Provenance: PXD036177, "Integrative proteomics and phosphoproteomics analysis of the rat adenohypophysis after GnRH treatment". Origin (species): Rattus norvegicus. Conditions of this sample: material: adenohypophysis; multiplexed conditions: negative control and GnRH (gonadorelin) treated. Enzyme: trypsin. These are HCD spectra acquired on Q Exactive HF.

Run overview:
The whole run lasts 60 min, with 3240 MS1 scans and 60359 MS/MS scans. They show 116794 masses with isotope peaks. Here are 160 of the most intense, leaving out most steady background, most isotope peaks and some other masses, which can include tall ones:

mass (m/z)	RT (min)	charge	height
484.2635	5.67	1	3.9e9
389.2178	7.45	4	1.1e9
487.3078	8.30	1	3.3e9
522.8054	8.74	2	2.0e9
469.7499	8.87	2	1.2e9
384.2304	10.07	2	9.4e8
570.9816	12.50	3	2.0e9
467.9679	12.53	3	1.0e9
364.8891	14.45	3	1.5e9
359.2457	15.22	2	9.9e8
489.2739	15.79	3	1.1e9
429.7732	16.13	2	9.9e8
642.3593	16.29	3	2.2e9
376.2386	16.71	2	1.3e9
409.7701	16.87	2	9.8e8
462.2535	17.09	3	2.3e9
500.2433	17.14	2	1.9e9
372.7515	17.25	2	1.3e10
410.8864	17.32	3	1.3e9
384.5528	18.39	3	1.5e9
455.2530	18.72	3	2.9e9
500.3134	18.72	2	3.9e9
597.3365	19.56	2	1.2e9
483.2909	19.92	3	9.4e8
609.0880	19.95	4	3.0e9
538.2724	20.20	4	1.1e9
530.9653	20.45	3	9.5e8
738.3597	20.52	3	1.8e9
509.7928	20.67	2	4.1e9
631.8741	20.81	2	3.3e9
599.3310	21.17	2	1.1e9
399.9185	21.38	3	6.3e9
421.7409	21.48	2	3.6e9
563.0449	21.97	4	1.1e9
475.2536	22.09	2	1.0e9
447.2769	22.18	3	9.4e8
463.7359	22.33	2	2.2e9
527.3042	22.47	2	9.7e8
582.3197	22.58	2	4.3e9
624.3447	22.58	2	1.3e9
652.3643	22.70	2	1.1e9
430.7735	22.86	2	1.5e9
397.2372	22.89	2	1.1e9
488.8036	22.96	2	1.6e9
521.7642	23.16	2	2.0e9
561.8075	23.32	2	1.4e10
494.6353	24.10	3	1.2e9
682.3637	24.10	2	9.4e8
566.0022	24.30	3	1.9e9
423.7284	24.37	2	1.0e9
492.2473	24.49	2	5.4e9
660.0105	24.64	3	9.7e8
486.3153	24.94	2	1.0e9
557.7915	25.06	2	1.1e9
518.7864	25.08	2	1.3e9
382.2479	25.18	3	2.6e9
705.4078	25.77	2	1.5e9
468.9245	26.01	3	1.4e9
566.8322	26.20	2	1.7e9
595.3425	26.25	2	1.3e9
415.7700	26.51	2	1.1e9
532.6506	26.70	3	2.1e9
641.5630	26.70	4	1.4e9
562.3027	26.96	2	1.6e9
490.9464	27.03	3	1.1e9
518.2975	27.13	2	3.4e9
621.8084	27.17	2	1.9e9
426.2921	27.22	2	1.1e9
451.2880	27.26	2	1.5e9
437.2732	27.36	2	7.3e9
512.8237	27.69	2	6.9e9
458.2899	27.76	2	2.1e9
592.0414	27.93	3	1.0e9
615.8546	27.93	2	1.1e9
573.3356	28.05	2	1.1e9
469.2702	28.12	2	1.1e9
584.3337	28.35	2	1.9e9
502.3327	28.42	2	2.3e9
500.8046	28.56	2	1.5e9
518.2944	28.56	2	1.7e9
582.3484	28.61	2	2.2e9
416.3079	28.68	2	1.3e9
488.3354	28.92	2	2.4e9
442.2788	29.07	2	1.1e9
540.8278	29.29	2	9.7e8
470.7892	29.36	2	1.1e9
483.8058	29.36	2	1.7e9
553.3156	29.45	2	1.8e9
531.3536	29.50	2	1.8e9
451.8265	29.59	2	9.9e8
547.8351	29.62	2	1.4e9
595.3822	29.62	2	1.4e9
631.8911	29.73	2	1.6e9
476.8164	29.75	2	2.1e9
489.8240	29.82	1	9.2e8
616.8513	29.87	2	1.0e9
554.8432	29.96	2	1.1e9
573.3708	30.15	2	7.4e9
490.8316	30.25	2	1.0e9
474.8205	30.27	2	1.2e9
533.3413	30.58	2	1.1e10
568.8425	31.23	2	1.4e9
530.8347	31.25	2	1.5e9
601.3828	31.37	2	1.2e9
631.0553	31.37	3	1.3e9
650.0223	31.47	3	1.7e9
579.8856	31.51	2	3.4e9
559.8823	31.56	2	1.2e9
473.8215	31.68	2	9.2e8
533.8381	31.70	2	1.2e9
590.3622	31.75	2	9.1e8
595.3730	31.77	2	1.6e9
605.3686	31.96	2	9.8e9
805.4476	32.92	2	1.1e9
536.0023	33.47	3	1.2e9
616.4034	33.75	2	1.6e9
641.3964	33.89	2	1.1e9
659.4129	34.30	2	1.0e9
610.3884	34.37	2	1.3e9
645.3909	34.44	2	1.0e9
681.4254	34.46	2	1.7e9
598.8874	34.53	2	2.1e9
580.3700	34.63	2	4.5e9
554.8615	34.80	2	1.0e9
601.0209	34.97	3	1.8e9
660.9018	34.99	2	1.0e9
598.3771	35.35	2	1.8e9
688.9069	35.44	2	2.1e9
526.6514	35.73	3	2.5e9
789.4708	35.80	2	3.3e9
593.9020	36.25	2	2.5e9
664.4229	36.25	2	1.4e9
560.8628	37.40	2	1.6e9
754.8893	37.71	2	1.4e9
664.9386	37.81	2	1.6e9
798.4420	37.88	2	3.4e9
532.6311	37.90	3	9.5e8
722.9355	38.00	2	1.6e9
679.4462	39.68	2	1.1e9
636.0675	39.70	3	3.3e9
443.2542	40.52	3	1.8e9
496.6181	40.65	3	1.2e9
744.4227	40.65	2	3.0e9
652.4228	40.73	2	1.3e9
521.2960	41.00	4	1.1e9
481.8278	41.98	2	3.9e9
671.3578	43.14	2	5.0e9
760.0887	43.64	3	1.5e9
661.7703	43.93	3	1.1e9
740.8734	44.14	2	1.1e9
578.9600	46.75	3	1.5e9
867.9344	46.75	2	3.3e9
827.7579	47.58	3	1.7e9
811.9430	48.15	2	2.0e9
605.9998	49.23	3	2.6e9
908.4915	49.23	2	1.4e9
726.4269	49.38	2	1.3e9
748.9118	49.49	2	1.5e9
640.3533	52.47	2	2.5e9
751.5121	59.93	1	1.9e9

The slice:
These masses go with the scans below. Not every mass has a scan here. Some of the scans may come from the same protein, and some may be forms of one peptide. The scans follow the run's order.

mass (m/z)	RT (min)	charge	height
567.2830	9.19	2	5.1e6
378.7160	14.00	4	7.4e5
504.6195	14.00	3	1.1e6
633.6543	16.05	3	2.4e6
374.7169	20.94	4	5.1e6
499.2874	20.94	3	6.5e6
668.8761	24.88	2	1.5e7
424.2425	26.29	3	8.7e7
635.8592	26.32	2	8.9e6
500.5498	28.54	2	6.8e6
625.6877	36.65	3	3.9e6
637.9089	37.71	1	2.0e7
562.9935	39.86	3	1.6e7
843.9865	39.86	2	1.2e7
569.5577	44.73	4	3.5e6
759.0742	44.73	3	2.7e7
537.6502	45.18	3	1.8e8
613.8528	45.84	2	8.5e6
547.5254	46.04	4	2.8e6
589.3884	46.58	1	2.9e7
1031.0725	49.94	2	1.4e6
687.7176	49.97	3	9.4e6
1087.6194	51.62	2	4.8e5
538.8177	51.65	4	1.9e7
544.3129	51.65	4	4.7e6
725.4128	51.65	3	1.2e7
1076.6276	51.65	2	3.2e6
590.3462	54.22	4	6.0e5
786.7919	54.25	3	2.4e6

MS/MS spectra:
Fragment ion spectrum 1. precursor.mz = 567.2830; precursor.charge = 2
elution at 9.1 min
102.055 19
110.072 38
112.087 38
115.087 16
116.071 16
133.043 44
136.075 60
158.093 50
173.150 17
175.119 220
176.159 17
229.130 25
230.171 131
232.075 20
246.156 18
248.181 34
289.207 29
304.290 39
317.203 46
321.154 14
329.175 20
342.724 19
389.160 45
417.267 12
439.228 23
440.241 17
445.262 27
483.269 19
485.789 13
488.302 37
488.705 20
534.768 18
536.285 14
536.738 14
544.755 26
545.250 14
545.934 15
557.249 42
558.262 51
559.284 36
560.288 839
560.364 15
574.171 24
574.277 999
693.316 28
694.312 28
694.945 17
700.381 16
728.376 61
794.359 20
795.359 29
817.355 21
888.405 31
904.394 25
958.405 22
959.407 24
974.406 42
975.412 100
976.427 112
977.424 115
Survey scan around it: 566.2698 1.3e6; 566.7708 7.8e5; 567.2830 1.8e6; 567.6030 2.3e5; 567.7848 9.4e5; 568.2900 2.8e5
Interpreted peaks:
175.12: y1 +R
246.16: y2 +A
574.28: y5 +PAC(+57.02)
817.36: y8 +GAD
317.20: b1 +(+229.16)-S
445.26: b3 +GA
560.29: b4 +D
728.38: b6 +PA
888.41: b7 +C(+57.02)
158.09: y1-NH3
229.13: y2-NH3
389.16: y3-NH3
557.25: y5-NH3
289.21: a1
417.27: a3
700.38: a6
232.08: internal-AC(+57.02)
112.09: imm R-NH3
133.04: imm C(cam)
230.17: whole tag
Suggested sequence: (+229.16)-SGADPAC(+57.02)AR, high
Protein: Polyisoprenoid diphosphate/phosphate phosphohydrolase PLPP6 (Plpp6, Q66H88)

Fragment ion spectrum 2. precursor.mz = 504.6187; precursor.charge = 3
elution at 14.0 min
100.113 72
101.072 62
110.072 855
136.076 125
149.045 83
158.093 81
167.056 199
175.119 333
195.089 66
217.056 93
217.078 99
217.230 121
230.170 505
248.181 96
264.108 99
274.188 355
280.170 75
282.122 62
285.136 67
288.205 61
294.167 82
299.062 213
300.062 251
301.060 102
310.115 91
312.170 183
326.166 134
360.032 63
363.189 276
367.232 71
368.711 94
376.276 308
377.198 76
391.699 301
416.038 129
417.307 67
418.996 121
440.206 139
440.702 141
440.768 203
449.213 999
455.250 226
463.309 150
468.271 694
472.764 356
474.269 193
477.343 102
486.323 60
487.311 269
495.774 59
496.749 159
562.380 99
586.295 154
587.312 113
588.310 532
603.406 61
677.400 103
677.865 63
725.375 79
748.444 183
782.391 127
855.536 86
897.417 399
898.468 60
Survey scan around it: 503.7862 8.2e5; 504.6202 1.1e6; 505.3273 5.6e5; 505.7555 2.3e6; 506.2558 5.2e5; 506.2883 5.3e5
Interpreted peaks:
376.28: y1 +K(+229.16)
463.31: y2 +S
562.38: y3 +V
677.40: y4 +D
748.44: y5 +A
367.23: b1 +(+229.16)-H
326.17: b3++ +M(+15.99)H
110.07: imm H
230.17: whole tag
Suggested sequence: (+229.16)-HM(+15.99)HIADVSK(+229.16), high
Protein: Syntaxin-binding protein 2 (Stxbp2, Q62753)

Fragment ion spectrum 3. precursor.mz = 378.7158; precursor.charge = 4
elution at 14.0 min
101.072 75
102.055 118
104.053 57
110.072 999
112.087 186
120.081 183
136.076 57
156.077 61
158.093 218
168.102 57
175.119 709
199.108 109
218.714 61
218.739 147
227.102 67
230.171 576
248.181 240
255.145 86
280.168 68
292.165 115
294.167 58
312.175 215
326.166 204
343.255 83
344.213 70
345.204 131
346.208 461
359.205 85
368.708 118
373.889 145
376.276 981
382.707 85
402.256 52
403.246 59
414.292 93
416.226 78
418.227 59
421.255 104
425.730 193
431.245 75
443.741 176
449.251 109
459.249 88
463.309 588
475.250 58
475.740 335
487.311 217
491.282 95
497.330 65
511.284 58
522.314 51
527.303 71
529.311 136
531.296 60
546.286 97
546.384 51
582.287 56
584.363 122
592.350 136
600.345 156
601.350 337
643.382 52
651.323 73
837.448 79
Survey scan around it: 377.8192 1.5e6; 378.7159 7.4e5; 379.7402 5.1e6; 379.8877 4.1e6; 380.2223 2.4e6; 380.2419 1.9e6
Same neutral mass as scan 2, at another charge and at about the same time. Recurring here: scan 2's b3++, y1 and y2.
Interpreted peaks:
376.28: y1 +K(+229.16)
463.31: y2 +S
651.32: b3 +(+229.16)-HM(+15.99)H
326.17: b3++
382.71: b4++ +I
418.23: b5++ +A
475.74: b6++ +D
491.28: y7-NH3++
104.05: imm M
110.07: imm H
230.17: whole tag
Suggested sequence: (+229.16)-HM(+15.99)HIADVSK(+229.16), high
Protein: Syntaxin-binding protein 2 (Stxbp2, Q62753)

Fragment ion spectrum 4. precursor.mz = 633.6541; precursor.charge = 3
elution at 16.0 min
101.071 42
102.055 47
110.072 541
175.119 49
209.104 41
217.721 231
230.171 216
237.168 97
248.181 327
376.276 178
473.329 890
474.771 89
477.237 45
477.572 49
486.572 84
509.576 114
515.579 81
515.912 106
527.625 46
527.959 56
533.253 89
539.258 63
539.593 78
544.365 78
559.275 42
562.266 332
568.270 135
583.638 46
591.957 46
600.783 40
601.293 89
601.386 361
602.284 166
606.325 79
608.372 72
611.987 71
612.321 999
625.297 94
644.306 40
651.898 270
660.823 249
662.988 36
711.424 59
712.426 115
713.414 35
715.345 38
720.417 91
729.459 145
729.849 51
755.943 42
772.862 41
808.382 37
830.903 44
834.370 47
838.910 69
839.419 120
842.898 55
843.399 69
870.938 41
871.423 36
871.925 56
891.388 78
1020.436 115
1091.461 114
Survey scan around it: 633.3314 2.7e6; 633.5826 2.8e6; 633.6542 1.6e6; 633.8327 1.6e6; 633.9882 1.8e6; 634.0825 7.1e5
Interpreted peaks: none
Suggested sequence: not identified

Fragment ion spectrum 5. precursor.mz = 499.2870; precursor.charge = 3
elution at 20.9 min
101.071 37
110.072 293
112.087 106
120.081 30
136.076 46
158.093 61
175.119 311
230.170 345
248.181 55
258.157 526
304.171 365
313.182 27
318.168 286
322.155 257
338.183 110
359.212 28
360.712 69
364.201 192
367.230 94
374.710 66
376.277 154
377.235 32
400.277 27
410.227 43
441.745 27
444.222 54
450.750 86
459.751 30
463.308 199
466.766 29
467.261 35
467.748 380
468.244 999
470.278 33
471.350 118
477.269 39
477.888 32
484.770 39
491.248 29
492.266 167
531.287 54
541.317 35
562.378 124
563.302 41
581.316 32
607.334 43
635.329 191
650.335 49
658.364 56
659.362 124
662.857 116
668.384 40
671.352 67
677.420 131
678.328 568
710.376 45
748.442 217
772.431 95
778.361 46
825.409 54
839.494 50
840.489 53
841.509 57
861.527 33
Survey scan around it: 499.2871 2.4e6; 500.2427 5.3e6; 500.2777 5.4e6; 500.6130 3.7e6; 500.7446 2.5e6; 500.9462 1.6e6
Compared with scan 3, the neutral mass is about 15.99 Da lighter. Shared peaks include that scan's y1 and y2. Shifted by that mass, divided by the ion's charge: scan 3's b3 to 635.33, b3++ to 318.17, b4++ to 374.71, b5++ to 410.23, b6++ to 467.75.
Interpreted peaks:
376.28: y1 +K(+229.16)
463.31: y2 +S
562.38: y3 +V
748.44: y5 +AD
861.53: y6 +I
367.23: b1 +(+229.16)-H
635.33: b3 +MH
318.17: b3++
374.71: b4++ +I
410.23: b5++ +A
467.75: b6++ +D
470.28: a2
607.33: a3
110.07: imm H
230.17: whole tag
Suggested sequence: (+229.16)-HMHIADVSK(+229.16), high
Protein: Syntaxin-binding protein 2 (Stxbp2, Q62753)

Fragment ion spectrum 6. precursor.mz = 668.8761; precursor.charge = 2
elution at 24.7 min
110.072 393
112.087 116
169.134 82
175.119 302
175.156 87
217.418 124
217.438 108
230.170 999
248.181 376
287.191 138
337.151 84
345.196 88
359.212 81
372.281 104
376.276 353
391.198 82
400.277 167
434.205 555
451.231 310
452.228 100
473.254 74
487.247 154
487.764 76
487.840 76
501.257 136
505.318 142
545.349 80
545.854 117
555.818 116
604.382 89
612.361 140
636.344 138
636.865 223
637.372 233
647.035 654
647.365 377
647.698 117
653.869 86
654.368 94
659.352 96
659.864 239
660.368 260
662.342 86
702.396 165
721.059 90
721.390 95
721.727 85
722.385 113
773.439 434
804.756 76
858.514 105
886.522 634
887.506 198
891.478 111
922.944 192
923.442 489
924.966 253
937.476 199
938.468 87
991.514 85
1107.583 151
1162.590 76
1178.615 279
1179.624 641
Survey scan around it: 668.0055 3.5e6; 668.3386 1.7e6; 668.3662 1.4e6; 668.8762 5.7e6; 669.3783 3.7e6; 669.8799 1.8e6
Interpreted peaks:
175.12: y1 +R
451.23: y3 +P(+15.99)Y
722.39: y6 +SAL
937.48: y8 +SQ
287.19: b1 +(+229.16)-G
400.28: b2 +L
702.40: b5 +SQS
773.44: b6 +A
886.52: b7 +L
434.21: y3-NH3
372.28: a2
660.37: precursor-NH3++
112.09: imm R-NH3
230.17: whole tag
Suggested sequence: (+229.16)-GLSQSALP(+15.99)YR, medium
Protein: Small ribosomal subunit protein uS15 (Rps13, P62278), if the peptide is right

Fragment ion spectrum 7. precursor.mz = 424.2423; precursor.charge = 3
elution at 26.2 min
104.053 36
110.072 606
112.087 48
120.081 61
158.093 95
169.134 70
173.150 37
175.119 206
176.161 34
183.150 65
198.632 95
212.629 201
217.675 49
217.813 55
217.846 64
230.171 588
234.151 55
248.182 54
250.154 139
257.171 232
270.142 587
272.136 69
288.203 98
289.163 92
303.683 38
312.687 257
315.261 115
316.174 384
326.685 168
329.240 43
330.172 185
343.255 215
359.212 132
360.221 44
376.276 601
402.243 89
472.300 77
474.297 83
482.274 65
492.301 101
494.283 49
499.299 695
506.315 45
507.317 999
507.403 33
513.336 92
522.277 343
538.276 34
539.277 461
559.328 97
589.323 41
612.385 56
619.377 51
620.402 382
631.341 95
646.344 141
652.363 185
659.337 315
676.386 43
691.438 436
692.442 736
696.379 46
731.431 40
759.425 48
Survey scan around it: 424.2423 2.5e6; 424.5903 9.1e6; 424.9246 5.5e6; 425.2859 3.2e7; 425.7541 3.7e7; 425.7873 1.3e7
Interpreted peaks:
175.12: y1 +R
289.16: y2 +N
402.24: y3 +I
499.30: y4 +P
250.15: y4++
612.39: y5 +L
359.21: b1 +(+229.16)-E
522.28: b2 +Y
659.34: b3 +H
330.17: b3++
158.09: y1-NH3
272.14: y2-NH3
482.27: y4-NH3
494.28: a2
631.34: a3
110.07: imm H
112.09: imm R-NH3
230.17: whole tag
Suggested sequence: (+229.16)-EYHLPINR, high
Protein: Galactose mutarotase (Galm, Q66HG4)

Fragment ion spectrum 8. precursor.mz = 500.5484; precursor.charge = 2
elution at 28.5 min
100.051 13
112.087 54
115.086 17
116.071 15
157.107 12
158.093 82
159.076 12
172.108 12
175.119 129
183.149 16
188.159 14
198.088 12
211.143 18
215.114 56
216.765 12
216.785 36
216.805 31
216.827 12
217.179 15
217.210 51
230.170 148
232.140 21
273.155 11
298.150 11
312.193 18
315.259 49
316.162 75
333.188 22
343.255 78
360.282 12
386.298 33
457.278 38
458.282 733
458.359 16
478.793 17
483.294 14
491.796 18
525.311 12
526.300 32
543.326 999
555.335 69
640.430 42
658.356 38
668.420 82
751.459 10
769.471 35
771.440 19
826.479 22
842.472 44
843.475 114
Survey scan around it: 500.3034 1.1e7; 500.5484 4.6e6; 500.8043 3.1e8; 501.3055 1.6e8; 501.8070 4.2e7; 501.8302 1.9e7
Interpreted peaks: none
Suggested sequence: not identified

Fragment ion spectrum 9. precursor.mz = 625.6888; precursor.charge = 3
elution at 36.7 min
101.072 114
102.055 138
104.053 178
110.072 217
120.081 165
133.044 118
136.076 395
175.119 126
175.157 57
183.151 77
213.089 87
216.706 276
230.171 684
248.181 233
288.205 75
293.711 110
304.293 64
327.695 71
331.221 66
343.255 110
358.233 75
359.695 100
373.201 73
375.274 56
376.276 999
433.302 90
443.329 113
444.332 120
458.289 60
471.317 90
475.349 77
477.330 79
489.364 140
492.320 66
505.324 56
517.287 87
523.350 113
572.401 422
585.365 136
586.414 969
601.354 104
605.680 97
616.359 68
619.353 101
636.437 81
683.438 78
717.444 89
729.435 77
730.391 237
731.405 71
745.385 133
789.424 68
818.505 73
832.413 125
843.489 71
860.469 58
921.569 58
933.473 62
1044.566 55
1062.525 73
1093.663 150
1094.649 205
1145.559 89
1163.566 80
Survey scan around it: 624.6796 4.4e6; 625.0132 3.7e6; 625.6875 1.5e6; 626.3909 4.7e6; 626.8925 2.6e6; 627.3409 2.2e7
Interpreted peaks:
376.28: y1 +K(+229.16)
475.35: y2 +V
572.40: y3 +P
601.35: b5
730.39: b6 +E
843.49: b7 +L
1044.57: b9 +NS
683.44: y4-NH3
101.07: imm Q
102.06: imm E
104.05: imm M
230.17: whole tag
Suggested sequence: (+229.16)-GSAGVELNSMQPVK(+229.16), high
Protein: Solute carrier family 2, facilitated glucose transporter member 3 (Slc2a3, Q07647)

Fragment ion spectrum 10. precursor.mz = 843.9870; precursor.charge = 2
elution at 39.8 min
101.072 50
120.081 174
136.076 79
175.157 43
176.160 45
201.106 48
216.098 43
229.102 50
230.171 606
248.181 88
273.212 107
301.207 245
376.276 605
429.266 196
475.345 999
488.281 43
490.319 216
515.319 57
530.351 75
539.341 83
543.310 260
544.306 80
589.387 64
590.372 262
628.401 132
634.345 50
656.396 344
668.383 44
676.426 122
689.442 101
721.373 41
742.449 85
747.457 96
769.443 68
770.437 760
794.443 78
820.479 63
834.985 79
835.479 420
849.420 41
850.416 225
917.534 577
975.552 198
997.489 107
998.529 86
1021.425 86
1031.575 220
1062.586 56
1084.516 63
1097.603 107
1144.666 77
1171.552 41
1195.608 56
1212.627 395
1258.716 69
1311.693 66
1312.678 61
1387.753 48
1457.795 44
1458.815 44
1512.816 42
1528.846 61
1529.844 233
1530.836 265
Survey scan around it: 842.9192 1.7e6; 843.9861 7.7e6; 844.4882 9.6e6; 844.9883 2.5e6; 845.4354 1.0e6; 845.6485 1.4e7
Interpreted peaks:
376.28: y1 +K(+229.16)
475.35: y2 +V
590.37: y3 +D
689.44: y4 +V
820.48: y5 +M
917.53: y6 +P
1031.58: y7 +N
1144.67: y8 +L
1258.72: y9 +N
301.21: b1 +(+229.16)-A
429.27: b2 +Q
543.31: b3 +N
656.40: b4 +L
770.44: b5 +N
998.53: b7 +PM
1097.60: b8 +V
1212.63: b9 +D
1311.69: b10 +V
1195.61: b9-NH3
273.21: a1
515.32: a3
628.40: a4
834.99: precursor-H2O++
835.48: precursor-NH3++
201.11: internal-PM-CO
229.10: internal-PM
101.07: imm Q
230.17: whole tag
Suggested sequence: (+229.16)-AQNLNPMVDVK(+229.16), high
Protein: SUMO-activating enzyme subunit 1 (Sae1, Q6AXQ0)

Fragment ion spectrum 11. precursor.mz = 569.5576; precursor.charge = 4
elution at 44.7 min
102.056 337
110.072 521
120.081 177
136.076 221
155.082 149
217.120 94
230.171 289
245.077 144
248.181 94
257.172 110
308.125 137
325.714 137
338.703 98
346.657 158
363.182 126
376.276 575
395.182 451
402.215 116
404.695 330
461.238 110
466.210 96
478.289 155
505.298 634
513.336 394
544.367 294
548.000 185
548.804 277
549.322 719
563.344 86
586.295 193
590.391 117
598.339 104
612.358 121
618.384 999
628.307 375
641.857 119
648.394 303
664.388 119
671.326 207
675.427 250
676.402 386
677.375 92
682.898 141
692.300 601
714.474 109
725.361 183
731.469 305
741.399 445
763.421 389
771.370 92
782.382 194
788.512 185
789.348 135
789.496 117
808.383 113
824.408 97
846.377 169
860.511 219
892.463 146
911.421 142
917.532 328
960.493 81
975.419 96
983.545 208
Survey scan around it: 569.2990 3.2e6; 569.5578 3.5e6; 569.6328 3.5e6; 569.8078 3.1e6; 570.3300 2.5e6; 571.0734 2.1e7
Interpreted peaks:
376.28: y1 +K(+229.16)
513.34: y2 +H
257.17: y2++
676.40: y3 +Y
338.70: y3++
548.80: y7++
598.34: y8++ +V
641.86: y9++ +S
478.29: b2 +(+229.16)-TF
549.32: b3 +A
648.39: b4 +V
763.42: b5 +D
892.46: b6 +E
308.13: internal-SGY
102.06: imm E
110.07: imm H
120.08: imm F
136.08: imm Y
230.17: whole tag
Suggested sequence: (+229.16)-TFAVDETSVSGYIYHK(+229.16), high
Protein: Regulator of nonsense transcripts 1 (Upf1, A0A0U1RS25)
Looks chimeric with: (+229.16)-FQLLEGPPESM(+15.99)GR (3+), giving y4 466.21, b2 505.30, b3 618.38, y6 692.30, b4 731.47, y8 846.38, b5 860.51, b6 917.53, y9 975.42

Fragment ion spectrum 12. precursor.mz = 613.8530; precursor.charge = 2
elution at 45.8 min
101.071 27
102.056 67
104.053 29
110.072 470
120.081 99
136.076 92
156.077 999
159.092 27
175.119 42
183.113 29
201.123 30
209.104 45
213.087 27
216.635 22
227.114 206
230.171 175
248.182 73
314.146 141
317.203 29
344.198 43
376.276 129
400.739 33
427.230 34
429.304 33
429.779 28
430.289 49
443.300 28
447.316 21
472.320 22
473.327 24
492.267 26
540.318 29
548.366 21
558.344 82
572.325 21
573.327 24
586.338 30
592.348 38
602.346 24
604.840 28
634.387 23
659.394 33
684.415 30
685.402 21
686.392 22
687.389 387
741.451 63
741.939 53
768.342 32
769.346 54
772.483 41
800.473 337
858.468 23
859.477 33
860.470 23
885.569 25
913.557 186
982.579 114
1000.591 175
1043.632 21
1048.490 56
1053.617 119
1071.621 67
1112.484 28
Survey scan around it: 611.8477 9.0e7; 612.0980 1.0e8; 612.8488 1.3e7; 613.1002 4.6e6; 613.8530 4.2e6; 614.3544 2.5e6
Interpreted peaks:
156.08: y1 +H
227.11: y2 +A
314.15: y3 +S
427.23: y4 +L
540.32: y5 +L
317.20: b1 +(+229.16)-S
430.29: b2 +L
558.34: b3 +Q
687.39: b4 +E
800.47: b5 +L
913.56: b6 +L
1000.59: b7 +S
1071.62: b8 +A
209.10: y2-H2O
982.58: b7-H2O
1053.62: b8-H2O
659.39: a4
772.48: a5
1043.63: a8
183.11: internal-LS-H2O
201.12: internal-LS
101.07: imm Q
102.06: imm E
110.07: imm H
230.17: whole tag
Suggested sequence: (+229.16)-SLQELLSAH, high
Protein: Poly [ADP-ribose] polymerase 1 (Parp1, P27008)

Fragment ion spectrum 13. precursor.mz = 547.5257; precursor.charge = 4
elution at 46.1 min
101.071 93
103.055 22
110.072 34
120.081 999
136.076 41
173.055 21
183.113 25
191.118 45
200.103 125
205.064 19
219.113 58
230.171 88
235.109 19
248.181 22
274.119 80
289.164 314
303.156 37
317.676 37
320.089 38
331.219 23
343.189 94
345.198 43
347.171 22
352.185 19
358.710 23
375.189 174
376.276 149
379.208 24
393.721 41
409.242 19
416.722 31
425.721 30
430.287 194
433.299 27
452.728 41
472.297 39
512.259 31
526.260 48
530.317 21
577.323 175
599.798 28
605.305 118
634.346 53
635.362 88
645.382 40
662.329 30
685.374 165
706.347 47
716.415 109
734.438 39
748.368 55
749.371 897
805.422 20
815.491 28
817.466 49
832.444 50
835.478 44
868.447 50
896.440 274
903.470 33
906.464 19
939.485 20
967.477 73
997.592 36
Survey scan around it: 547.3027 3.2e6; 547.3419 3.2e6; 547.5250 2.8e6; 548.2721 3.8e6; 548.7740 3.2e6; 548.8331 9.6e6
Interpreted peaks:
376.28: y1 +K(+229.16)
345.20: b1 +(+229.16)-D
452.73: b6++
526.26: b7++ +F
599.80: b8++ +F
320.09: internal-DGM(+15.99)
110.07: imm H
120.08: imm F
230.17: whole tag
Suggested sequence: (+229.16)-DPPHNNFFFFDGM(+15.99)K(+229.16), fairly high
Protein: SUMO-activating enzyme subunit 1 (Sae1, Q6AXQ0)

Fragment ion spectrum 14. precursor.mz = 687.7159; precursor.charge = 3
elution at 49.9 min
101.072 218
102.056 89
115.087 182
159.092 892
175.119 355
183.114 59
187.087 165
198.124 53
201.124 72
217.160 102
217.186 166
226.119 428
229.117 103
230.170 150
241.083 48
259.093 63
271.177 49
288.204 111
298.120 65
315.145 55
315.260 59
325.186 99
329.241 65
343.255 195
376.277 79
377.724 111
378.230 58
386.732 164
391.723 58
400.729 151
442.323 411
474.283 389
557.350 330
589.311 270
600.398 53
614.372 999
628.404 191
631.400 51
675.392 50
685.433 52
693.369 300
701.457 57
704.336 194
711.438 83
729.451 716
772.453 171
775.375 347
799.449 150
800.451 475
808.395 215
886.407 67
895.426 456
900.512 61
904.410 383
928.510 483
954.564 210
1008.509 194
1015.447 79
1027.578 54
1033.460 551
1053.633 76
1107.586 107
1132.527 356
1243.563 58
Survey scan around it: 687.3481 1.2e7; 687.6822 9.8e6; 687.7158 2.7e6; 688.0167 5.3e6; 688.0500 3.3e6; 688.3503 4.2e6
Interpreted peaks:
175.12: y1 +R
693.37: y6
808.40: y7 +N(+0.98)
895.43: y8 +S
1008.51: y9 +L
1107.59: y10 +V
329.24: b1 +(+229.16)-V
442.32: b2 +L
628.40: b3 +W
729.45: b4 +T
954.56: b6 +PQ
1053.63: b7 +V
711.44: b4-H2O
701.46: a4
325.19: internal-PQV
101.07: imm Q
159.09: imm W
230.17: whole tag
Suggested sequence: (+229.16)-VLWTPQVLSN(+0.98)GVQFSR, high
Protein: Galactose mutarotase (Galm, Q66HG4)

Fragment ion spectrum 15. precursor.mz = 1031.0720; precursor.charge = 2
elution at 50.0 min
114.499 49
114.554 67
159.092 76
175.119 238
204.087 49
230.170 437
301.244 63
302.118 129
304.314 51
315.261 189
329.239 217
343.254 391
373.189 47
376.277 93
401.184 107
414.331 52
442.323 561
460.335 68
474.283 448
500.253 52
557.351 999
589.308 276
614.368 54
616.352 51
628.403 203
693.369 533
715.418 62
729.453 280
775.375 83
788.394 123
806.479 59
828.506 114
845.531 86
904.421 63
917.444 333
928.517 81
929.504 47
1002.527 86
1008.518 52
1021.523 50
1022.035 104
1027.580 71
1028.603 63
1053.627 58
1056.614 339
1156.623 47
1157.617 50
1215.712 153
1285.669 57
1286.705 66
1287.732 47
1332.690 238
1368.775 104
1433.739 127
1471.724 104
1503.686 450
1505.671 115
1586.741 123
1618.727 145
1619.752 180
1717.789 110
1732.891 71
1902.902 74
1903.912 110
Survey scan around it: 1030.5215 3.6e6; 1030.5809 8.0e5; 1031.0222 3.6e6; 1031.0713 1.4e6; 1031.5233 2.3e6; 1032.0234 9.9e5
The same neutral mass as scan 14, at another charge and at about the same time. The peaks in common include scan 14's b1, b2, b3, b4, b7, y1, y6 and y9.
Interpreted peaks:
175.12: y1 +R
693.37: y6
1008.52: y9 +LSN(+0.98)
1332.69: y12 +PQV
1433.74: y13 +T
1732.89: y15 +LW
329.24: b1 +(+229.16)-V
442.32: b2 +L
628.40: b3 +W
729.45: b4 +T
1053.63: b7 +PQV
1368.78: b10 +LSN(+0.98)
301.24: a1
414.33: a2
159.09: imm W
230.17: whole tag
Suggested sequence: (+229.16)-VLWTPQVLSN(+0.98)GVQFSR, fairly high
Protein: Galactose mutarotase (Galm, Q66HG4)

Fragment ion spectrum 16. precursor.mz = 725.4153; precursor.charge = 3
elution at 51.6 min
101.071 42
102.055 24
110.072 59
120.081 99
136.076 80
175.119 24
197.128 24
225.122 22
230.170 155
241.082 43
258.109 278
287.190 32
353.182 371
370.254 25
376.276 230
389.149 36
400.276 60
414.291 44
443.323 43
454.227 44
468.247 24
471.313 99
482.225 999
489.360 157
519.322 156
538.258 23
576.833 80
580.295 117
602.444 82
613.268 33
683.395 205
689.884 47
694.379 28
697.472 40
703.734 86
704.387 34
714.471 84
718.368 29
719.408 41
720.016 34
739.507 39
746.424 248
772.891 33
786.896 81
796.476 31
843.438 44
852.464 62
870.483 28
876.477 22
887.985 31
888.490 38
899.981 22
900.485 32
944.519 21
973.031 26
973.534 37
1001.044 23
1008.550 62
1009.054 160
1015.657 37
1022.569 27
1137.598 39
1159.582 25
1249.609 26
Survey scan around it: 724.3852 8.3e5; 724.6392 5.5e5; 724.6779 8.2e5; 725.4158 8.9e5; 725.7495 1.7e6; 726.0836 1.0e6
Interpreted peaks:
376.28: y1 +K(+229.16)
489.36: y2 +I
602.44: y3 +L
739.51: y4 +H
370.25: y4++
1015.66: y6 +LY
576.83: y7++ +D(+21.98)
689.88: y9++ +PE
746.42: y10++ +L
852.46: y12++ +PD
887.99: y13++ +A
944.52: y14++ +L
287.19: b1 +(+229.16)-G
400.28: b2 +L
471.31: b3 +A
683.40: b5 +PD
796.48: b6 +L
1022.57: b8 +PE
1159.58: b9 +D(+21.98)
786.90: b12++ +LYH
843.44: b13++ +L
899.98: b14++ +I
443.32: a3
719.41: precursor-H2O+++
102.06: imm E
110.07: imm H
136.08: imm Y
230.17: whole tag
888.49: y13++ isotope
900.49: b14++ isotope
Suggested sequence: (+229.16)-GLAPDLPEDLYHLIK(+229.16) with a sodium ion in place of a proton (+21.982 Da); the site is not settled, fairly high
Protein: Small ribosomal subunit protein uS15 (Rps13, P62278)

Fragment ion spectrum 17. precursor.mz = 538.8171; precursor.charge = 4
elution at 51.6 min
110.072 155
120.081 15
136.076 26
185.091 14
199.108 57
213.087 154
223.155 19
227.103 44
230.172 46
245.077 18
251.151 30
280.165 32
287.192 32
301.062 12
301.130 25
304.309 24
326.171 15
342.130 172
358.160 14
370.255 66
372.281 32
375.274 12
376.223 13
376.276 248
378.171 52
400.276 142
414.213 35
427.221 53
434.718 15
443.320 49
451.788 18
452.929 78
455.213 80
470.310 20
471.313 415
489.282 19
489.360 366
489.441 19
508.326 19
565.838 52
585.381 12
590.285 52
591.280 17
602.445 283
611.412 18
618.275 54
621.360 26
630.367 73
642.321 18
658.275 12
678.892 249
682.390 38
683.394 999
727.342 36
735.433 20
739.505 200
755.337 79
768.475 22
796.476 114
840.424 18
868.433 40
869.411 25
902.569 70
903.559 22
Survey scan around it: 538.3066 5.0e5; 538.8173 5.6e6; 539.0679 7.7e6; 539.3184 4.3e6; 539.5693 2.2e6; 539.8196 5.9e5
Against scan 16, this peptide measures about 21.98 Da lighter. The peaks in common include that scan's b3, b5, b6, y1, y2, y3, y4 and y4++. Shifted by that mass, divided by the ion's charge: scan 16's y7++ to 565.84, y9++ to 678.89, y10++ to 735.43.
Interpreted peaks:
376.28: y1 +K(+229.16)
489.36: y2 +I
602.45: y3 +L
739.51: y4 +H
370.26: y4++
902.57: y5 +Y
451.79: y5++
508.33: y6++ +L
565.84: y7++ +D
630.37: y8++ +E
678.89: y9++ +P
452.93: y9+++
735.43: y10++ +L
287.19: b1 +(+229.16)-G
400.28: b2 +L
471.31: b3 +A
683.39: b5 +PD
796.48: b6 +L
621.36: y8-H2O++
372.28: a2
443.32: a3
185.09: internal-PD-CO
199.11: internal-PE-CO
213.09: internal-PD
223.16: internal-HL-CO
227.10: internal-PE
245.08: internal-ED
251.15: internal-HL
301.13: internal-YH
326.17: internal-PDL
342.13: internal-PED
358.16: internal-EDL
414.21: internal-LYH
455.21: internal-DLPE
618.28: internal-PEDLY
755.34: internal-PEDLYH
110.07: imm H
136.08: imm Y
230.17: whole tag
Suggested sequence: (+229.16)-GLAPDLPEDLYHLIK(+229.16), high
Protein: Small ribosomal subunit protein uS15 (Rps13, P62278)

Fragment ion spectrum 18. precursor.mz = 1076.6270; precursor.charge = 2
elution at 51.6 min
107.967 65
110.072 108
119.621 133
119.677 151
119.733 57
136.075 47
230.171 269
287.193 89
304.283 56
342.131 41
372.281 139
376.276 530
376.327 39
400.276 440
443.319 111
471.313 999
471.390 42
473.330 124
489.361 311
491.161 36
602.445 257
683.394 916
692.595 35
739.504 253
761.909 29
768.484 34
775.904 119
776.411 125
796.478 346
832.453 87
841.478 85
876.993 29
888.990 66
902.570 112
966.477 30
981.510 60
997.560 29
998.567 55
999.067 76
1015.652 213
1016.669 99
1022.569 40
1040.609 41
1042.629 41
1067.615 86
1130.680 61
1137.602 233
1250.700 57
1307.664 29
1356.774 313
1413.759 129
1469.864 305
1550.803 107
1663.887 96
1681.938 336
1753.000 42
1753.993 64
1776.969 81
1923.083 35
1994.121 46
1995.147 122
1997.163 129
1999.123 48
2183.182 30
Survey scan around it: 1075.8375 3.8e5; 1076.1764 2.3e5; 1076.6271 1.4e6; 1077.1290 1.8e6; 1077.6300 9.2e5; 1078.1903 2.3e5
The same neutral mass as scan 17, in a different charge state and at about the same time. Recurring here: that scan's b3, b5, b6, y1, y2, y3, y4 and y5.
Interpreted peaks:
376.28: y1 +K(+229.16)
489.36: y2 +I
602.45: y3 +L
739.50: y4 +H
902.57: y5 +Y
1015.65: y6 +L
1130.68: y7 +D
1356.77: y9 +PE
1469.86: y10 +L
1681.94: y12 +PD
841.48: y12++
876.99: y13++ +A
287.19: b1 +(+229.16)-G
400.28: b2 +L
471.31: b3 +A
683.39: b5 +PD
796.48: b6 +L
1022.57: b8 +PE
1137.60: b9 +D
1250.70: b10 +L
1413.76: b11 +Y
1550.80: b12 +H
775.90: b12++
1663.89: b13 +L
832.45: b13++
1776.97: b14 +I
888.99: b14++
372.28: a2
443.32: a3
768.48: a6
1067.62: precursor-H2O++
342.13: internal-PED
110.07: imm H
136.08: imm Y
230.17: whole tag
776.41: b12++ isotope
Suggested sequence: (+229.16)-GLAPDLPEDLYHLIK(+229.16), high
Protein: Small ribosomal subunit protein uS15 (Rps13, P62278)

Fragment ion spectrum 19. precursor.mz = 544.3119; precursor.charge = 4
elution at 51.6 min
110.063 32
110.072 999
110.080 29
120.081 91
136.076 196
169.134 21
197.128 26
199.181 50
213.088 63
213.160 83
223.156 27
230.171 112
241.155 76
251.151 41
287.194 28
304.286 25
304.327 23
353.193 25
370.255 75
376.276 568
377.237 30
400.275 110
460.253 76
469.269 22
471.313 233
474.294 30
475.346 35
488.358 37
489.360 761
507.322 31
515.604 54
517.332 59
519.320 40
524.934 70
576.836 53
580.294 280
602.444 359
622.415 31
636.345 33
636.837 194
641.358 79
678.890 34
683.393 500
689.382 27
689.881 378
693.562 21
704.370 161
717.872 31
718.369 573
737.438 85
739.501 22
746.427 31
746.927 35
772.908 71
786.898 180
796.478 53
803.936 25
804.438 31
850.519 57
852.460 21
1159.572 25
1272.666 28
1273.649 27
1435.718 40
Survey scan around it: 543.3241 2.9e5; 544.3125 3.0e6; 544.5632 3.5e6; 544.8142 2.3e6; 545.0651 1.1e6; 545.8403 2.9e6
The same neutral mass as scan 16, at another charge and at about the same time. Shared peaks include scan 16's y2, y3, y4, y4++, y7++, y9++, y10++ and y12++.
Interpreted peaks:
376.28: y1 +K(+229.16)
489.36: y2 +I
602.44: y3 +L
739.50: y4 +H
370.26: y4++
576.84: y7++ +D(+21.98)LY
641.36: y8++ +E
689.88: y9++ +P
460.25: y9+++
746.43: y10++ +L
803.94: y11++ +D
852.46: y12++ +P
287.19: b1 +(+229.16)-G
400.28: b2 +L
471.31: b3 +A
683.39: b5 +PD
796.48: b6 +L
1159.57: b9 +PED(+21.98)
1272.67: b10 +L
1435.72: b11 +Y
786.90: b12++ +H
213.09: internal-PD
223.16: internal-HL-CO
251.15: internal-HL
110.07: imm H
136.08: imm Y
230.17: whole tag
746.93: y10++ isotope
804.44: y11++ isotope
Suggested sequence: (+229.16)-GLAPDLPEDLYHLIK(+229.16), carrying a sodium ion in place of a proton (+21.982 Da) at an undetermined site, fairly high
Protein: Small ribosomal subunit protein uS15 (Rps13, P62278)

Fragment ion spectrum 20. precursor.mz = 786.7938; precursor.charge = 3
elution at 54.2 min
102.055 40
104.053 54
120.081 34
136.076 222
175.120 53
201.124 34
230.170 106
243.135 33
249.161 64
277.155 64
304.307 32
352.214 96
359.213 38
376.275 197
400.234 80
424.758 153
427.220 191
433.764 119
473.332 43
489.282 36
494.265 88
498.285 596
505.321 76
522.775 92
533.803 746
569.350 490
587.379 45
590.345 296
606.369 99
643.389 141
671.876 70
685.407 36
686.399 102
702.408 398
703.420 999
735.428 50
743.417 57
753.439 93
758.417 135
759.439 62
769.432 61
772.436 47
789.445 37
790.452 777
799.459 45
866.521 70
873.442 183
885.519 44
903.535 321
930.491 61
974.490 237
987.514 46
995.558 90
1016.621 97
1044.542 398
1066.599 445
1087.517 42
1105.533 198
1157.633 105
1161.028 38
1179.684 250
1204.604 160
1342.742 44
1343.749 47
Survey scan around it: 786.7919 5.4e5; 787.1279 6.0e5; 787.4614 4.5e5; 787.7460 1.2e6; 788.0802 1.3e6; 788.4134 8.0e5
Interpreted peaks:
376.28: y1 +K(+229.16)
505.32: y2 +E
606.37: y3 +T
703.42: y4 +P
352.21: y4++
790.45: y5 +S
903.54: y6 +L
1016.62: y7 +L
590.35: y8++ +Y
359.21: b1 +(+229.16)-E
569.35: b3 +PI
753.44: b5 +PS
866.52: b6 +L
995.56: b7 +E
1066.60: b8 +A
1179.68: b9 +I
1342.74: b10 +Y
685.41: y4-H2O
686.40: y4-NH3
772.44: y5-H2O
885.52: y6-H2O
735.43: b5-H2O
201.12: internal-SL
243.14: internal-LE
249.16: internal-IY-CO
277.16: internal-IY
427.22: internal-PSLE
102.06: imm E
136.08: imm Y
230.17: whole tag
1343.75: b10 isotope
Suggested sequence: (+229.16)-EPIPSLEAIYLLSPTEK(+229.16), high
Protein: Syntaxin-binding protein 2 (Stxbp2, Q62753)

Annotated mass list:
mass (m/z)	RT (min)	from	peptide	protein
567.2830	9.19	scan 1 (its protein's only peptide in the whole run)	(+229.16)-SGADPAC(+57.02)AR	Plpp6 (rests on one peptide)
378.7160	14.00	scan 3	(+229.16)-HM(+15.99)HIADVSK(+229.16)	Stxbp2
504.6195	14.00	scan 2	(+229.16)-HM(+15.99)HIADVSK(+229.16)	Stxbp2
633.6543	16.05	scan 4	no label	-
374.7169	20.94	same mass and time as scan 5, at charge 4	(+229.16)-HMHIADVSK(+229.16)	Stxbp2
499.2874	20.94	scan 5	(+229.16)-HMHIADVSK(+229.16)	Stxbp2
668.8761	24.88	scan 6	(+229.16)-GLSQSALP(+15.99)YR (uncertain)	Rps13, if the peptide is right
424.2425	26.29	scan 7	(+229.16)-EYHLPINR	Galm
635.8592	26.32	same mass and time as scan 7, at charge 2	(+229.16)-EYHLPINR	Galm
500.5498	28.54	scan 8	no label	-
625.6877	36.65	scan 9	(+229.16)-GSAGVELNSMQPVK(+229.16)	Slc2a3
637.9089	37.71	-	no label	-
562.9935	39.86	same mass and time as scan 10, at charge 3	(+229.16)-AQNLNPMVDVK(+229.16)	Sae1
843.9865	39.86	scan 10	(+229.16)-AQNLNPMVDVK(+229.16)	Sae1
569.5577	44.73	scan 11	(+229.16)-TFAVDETSVSGYIYHK(+229.16)	Upf1
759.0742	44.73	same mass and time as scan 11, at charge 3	(+229.16)-TFAVDETSVSGYIYHK(+229.16)	Upf1
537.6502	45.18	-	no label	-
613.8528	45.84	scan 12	(+229.16)-SLQELLSAH	Parp1
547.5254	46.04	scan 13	(+229.16)-DPPHNNFFFFDGM(+15.99)K(+229.16)	Sae1
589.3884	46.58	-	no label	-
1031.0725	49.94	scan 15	(+229.16)-VLWTPQVLSN(+0.98)GVQFSR	Galm
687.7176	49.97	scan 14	(+229.16)-VLWTPQVLSN(+0.98)GVQFSR	Galm
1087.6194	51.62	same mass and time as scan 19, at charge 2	(+229.16)-GLAPDLPEDLYHLIK(+229.16) and a sodium ion in place of a proton (+21.982 Da), position not fixed by the fragments	Rps13
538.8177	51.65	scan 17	(+229.16)-GLAPDLPEDLYHLIK(+229.16)	Rps13
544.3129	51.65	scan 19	(+229.16)-GLAPDLPEDLYHLIK(+229.16) with a sodium ion in place of a proton (+21.982 Da); the site is not settled	Rps13
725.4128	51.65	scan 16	(+229.16)-GLAPDLPEDLYHLIK(+229.16), carrying a sodium ion in place of a proton (+21.982 Da) at an undetermined site	Rps13
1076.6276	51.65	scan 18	(+229.16)-GLAPDLPEDLYHLIK(+229.16)	Rps13
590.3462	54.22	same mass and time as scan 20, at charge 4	(+229.16)-EPIPSLEAIYLLSPTEK(+229.16)	Stxbp2
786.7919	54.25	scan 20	(+229.16)-EPIPSLEAIYLLSPTEK(+229.16)	Stxbp2

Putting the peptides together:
- Scans 2, 3, 5 and 20: 2 peptides of Syntaxin-binding protein 2 (Stxbp2, Q62753). These scans cover residues 66-82 and 293-301 of its 594 residues.
- Scans 7, 14 and 15: 2 peptides of Galactose mutarotase (Galm, Q66HG4). These scans cover residues 94-101 and 116-131 of its 342 residues.
- Scans 10 and 13: 2 peptides of SUMO-activating enzyme subunit 1 (Sae1, Q6AXQ0). These scans cover residues 102-112 and 325-338 of its 349 residues.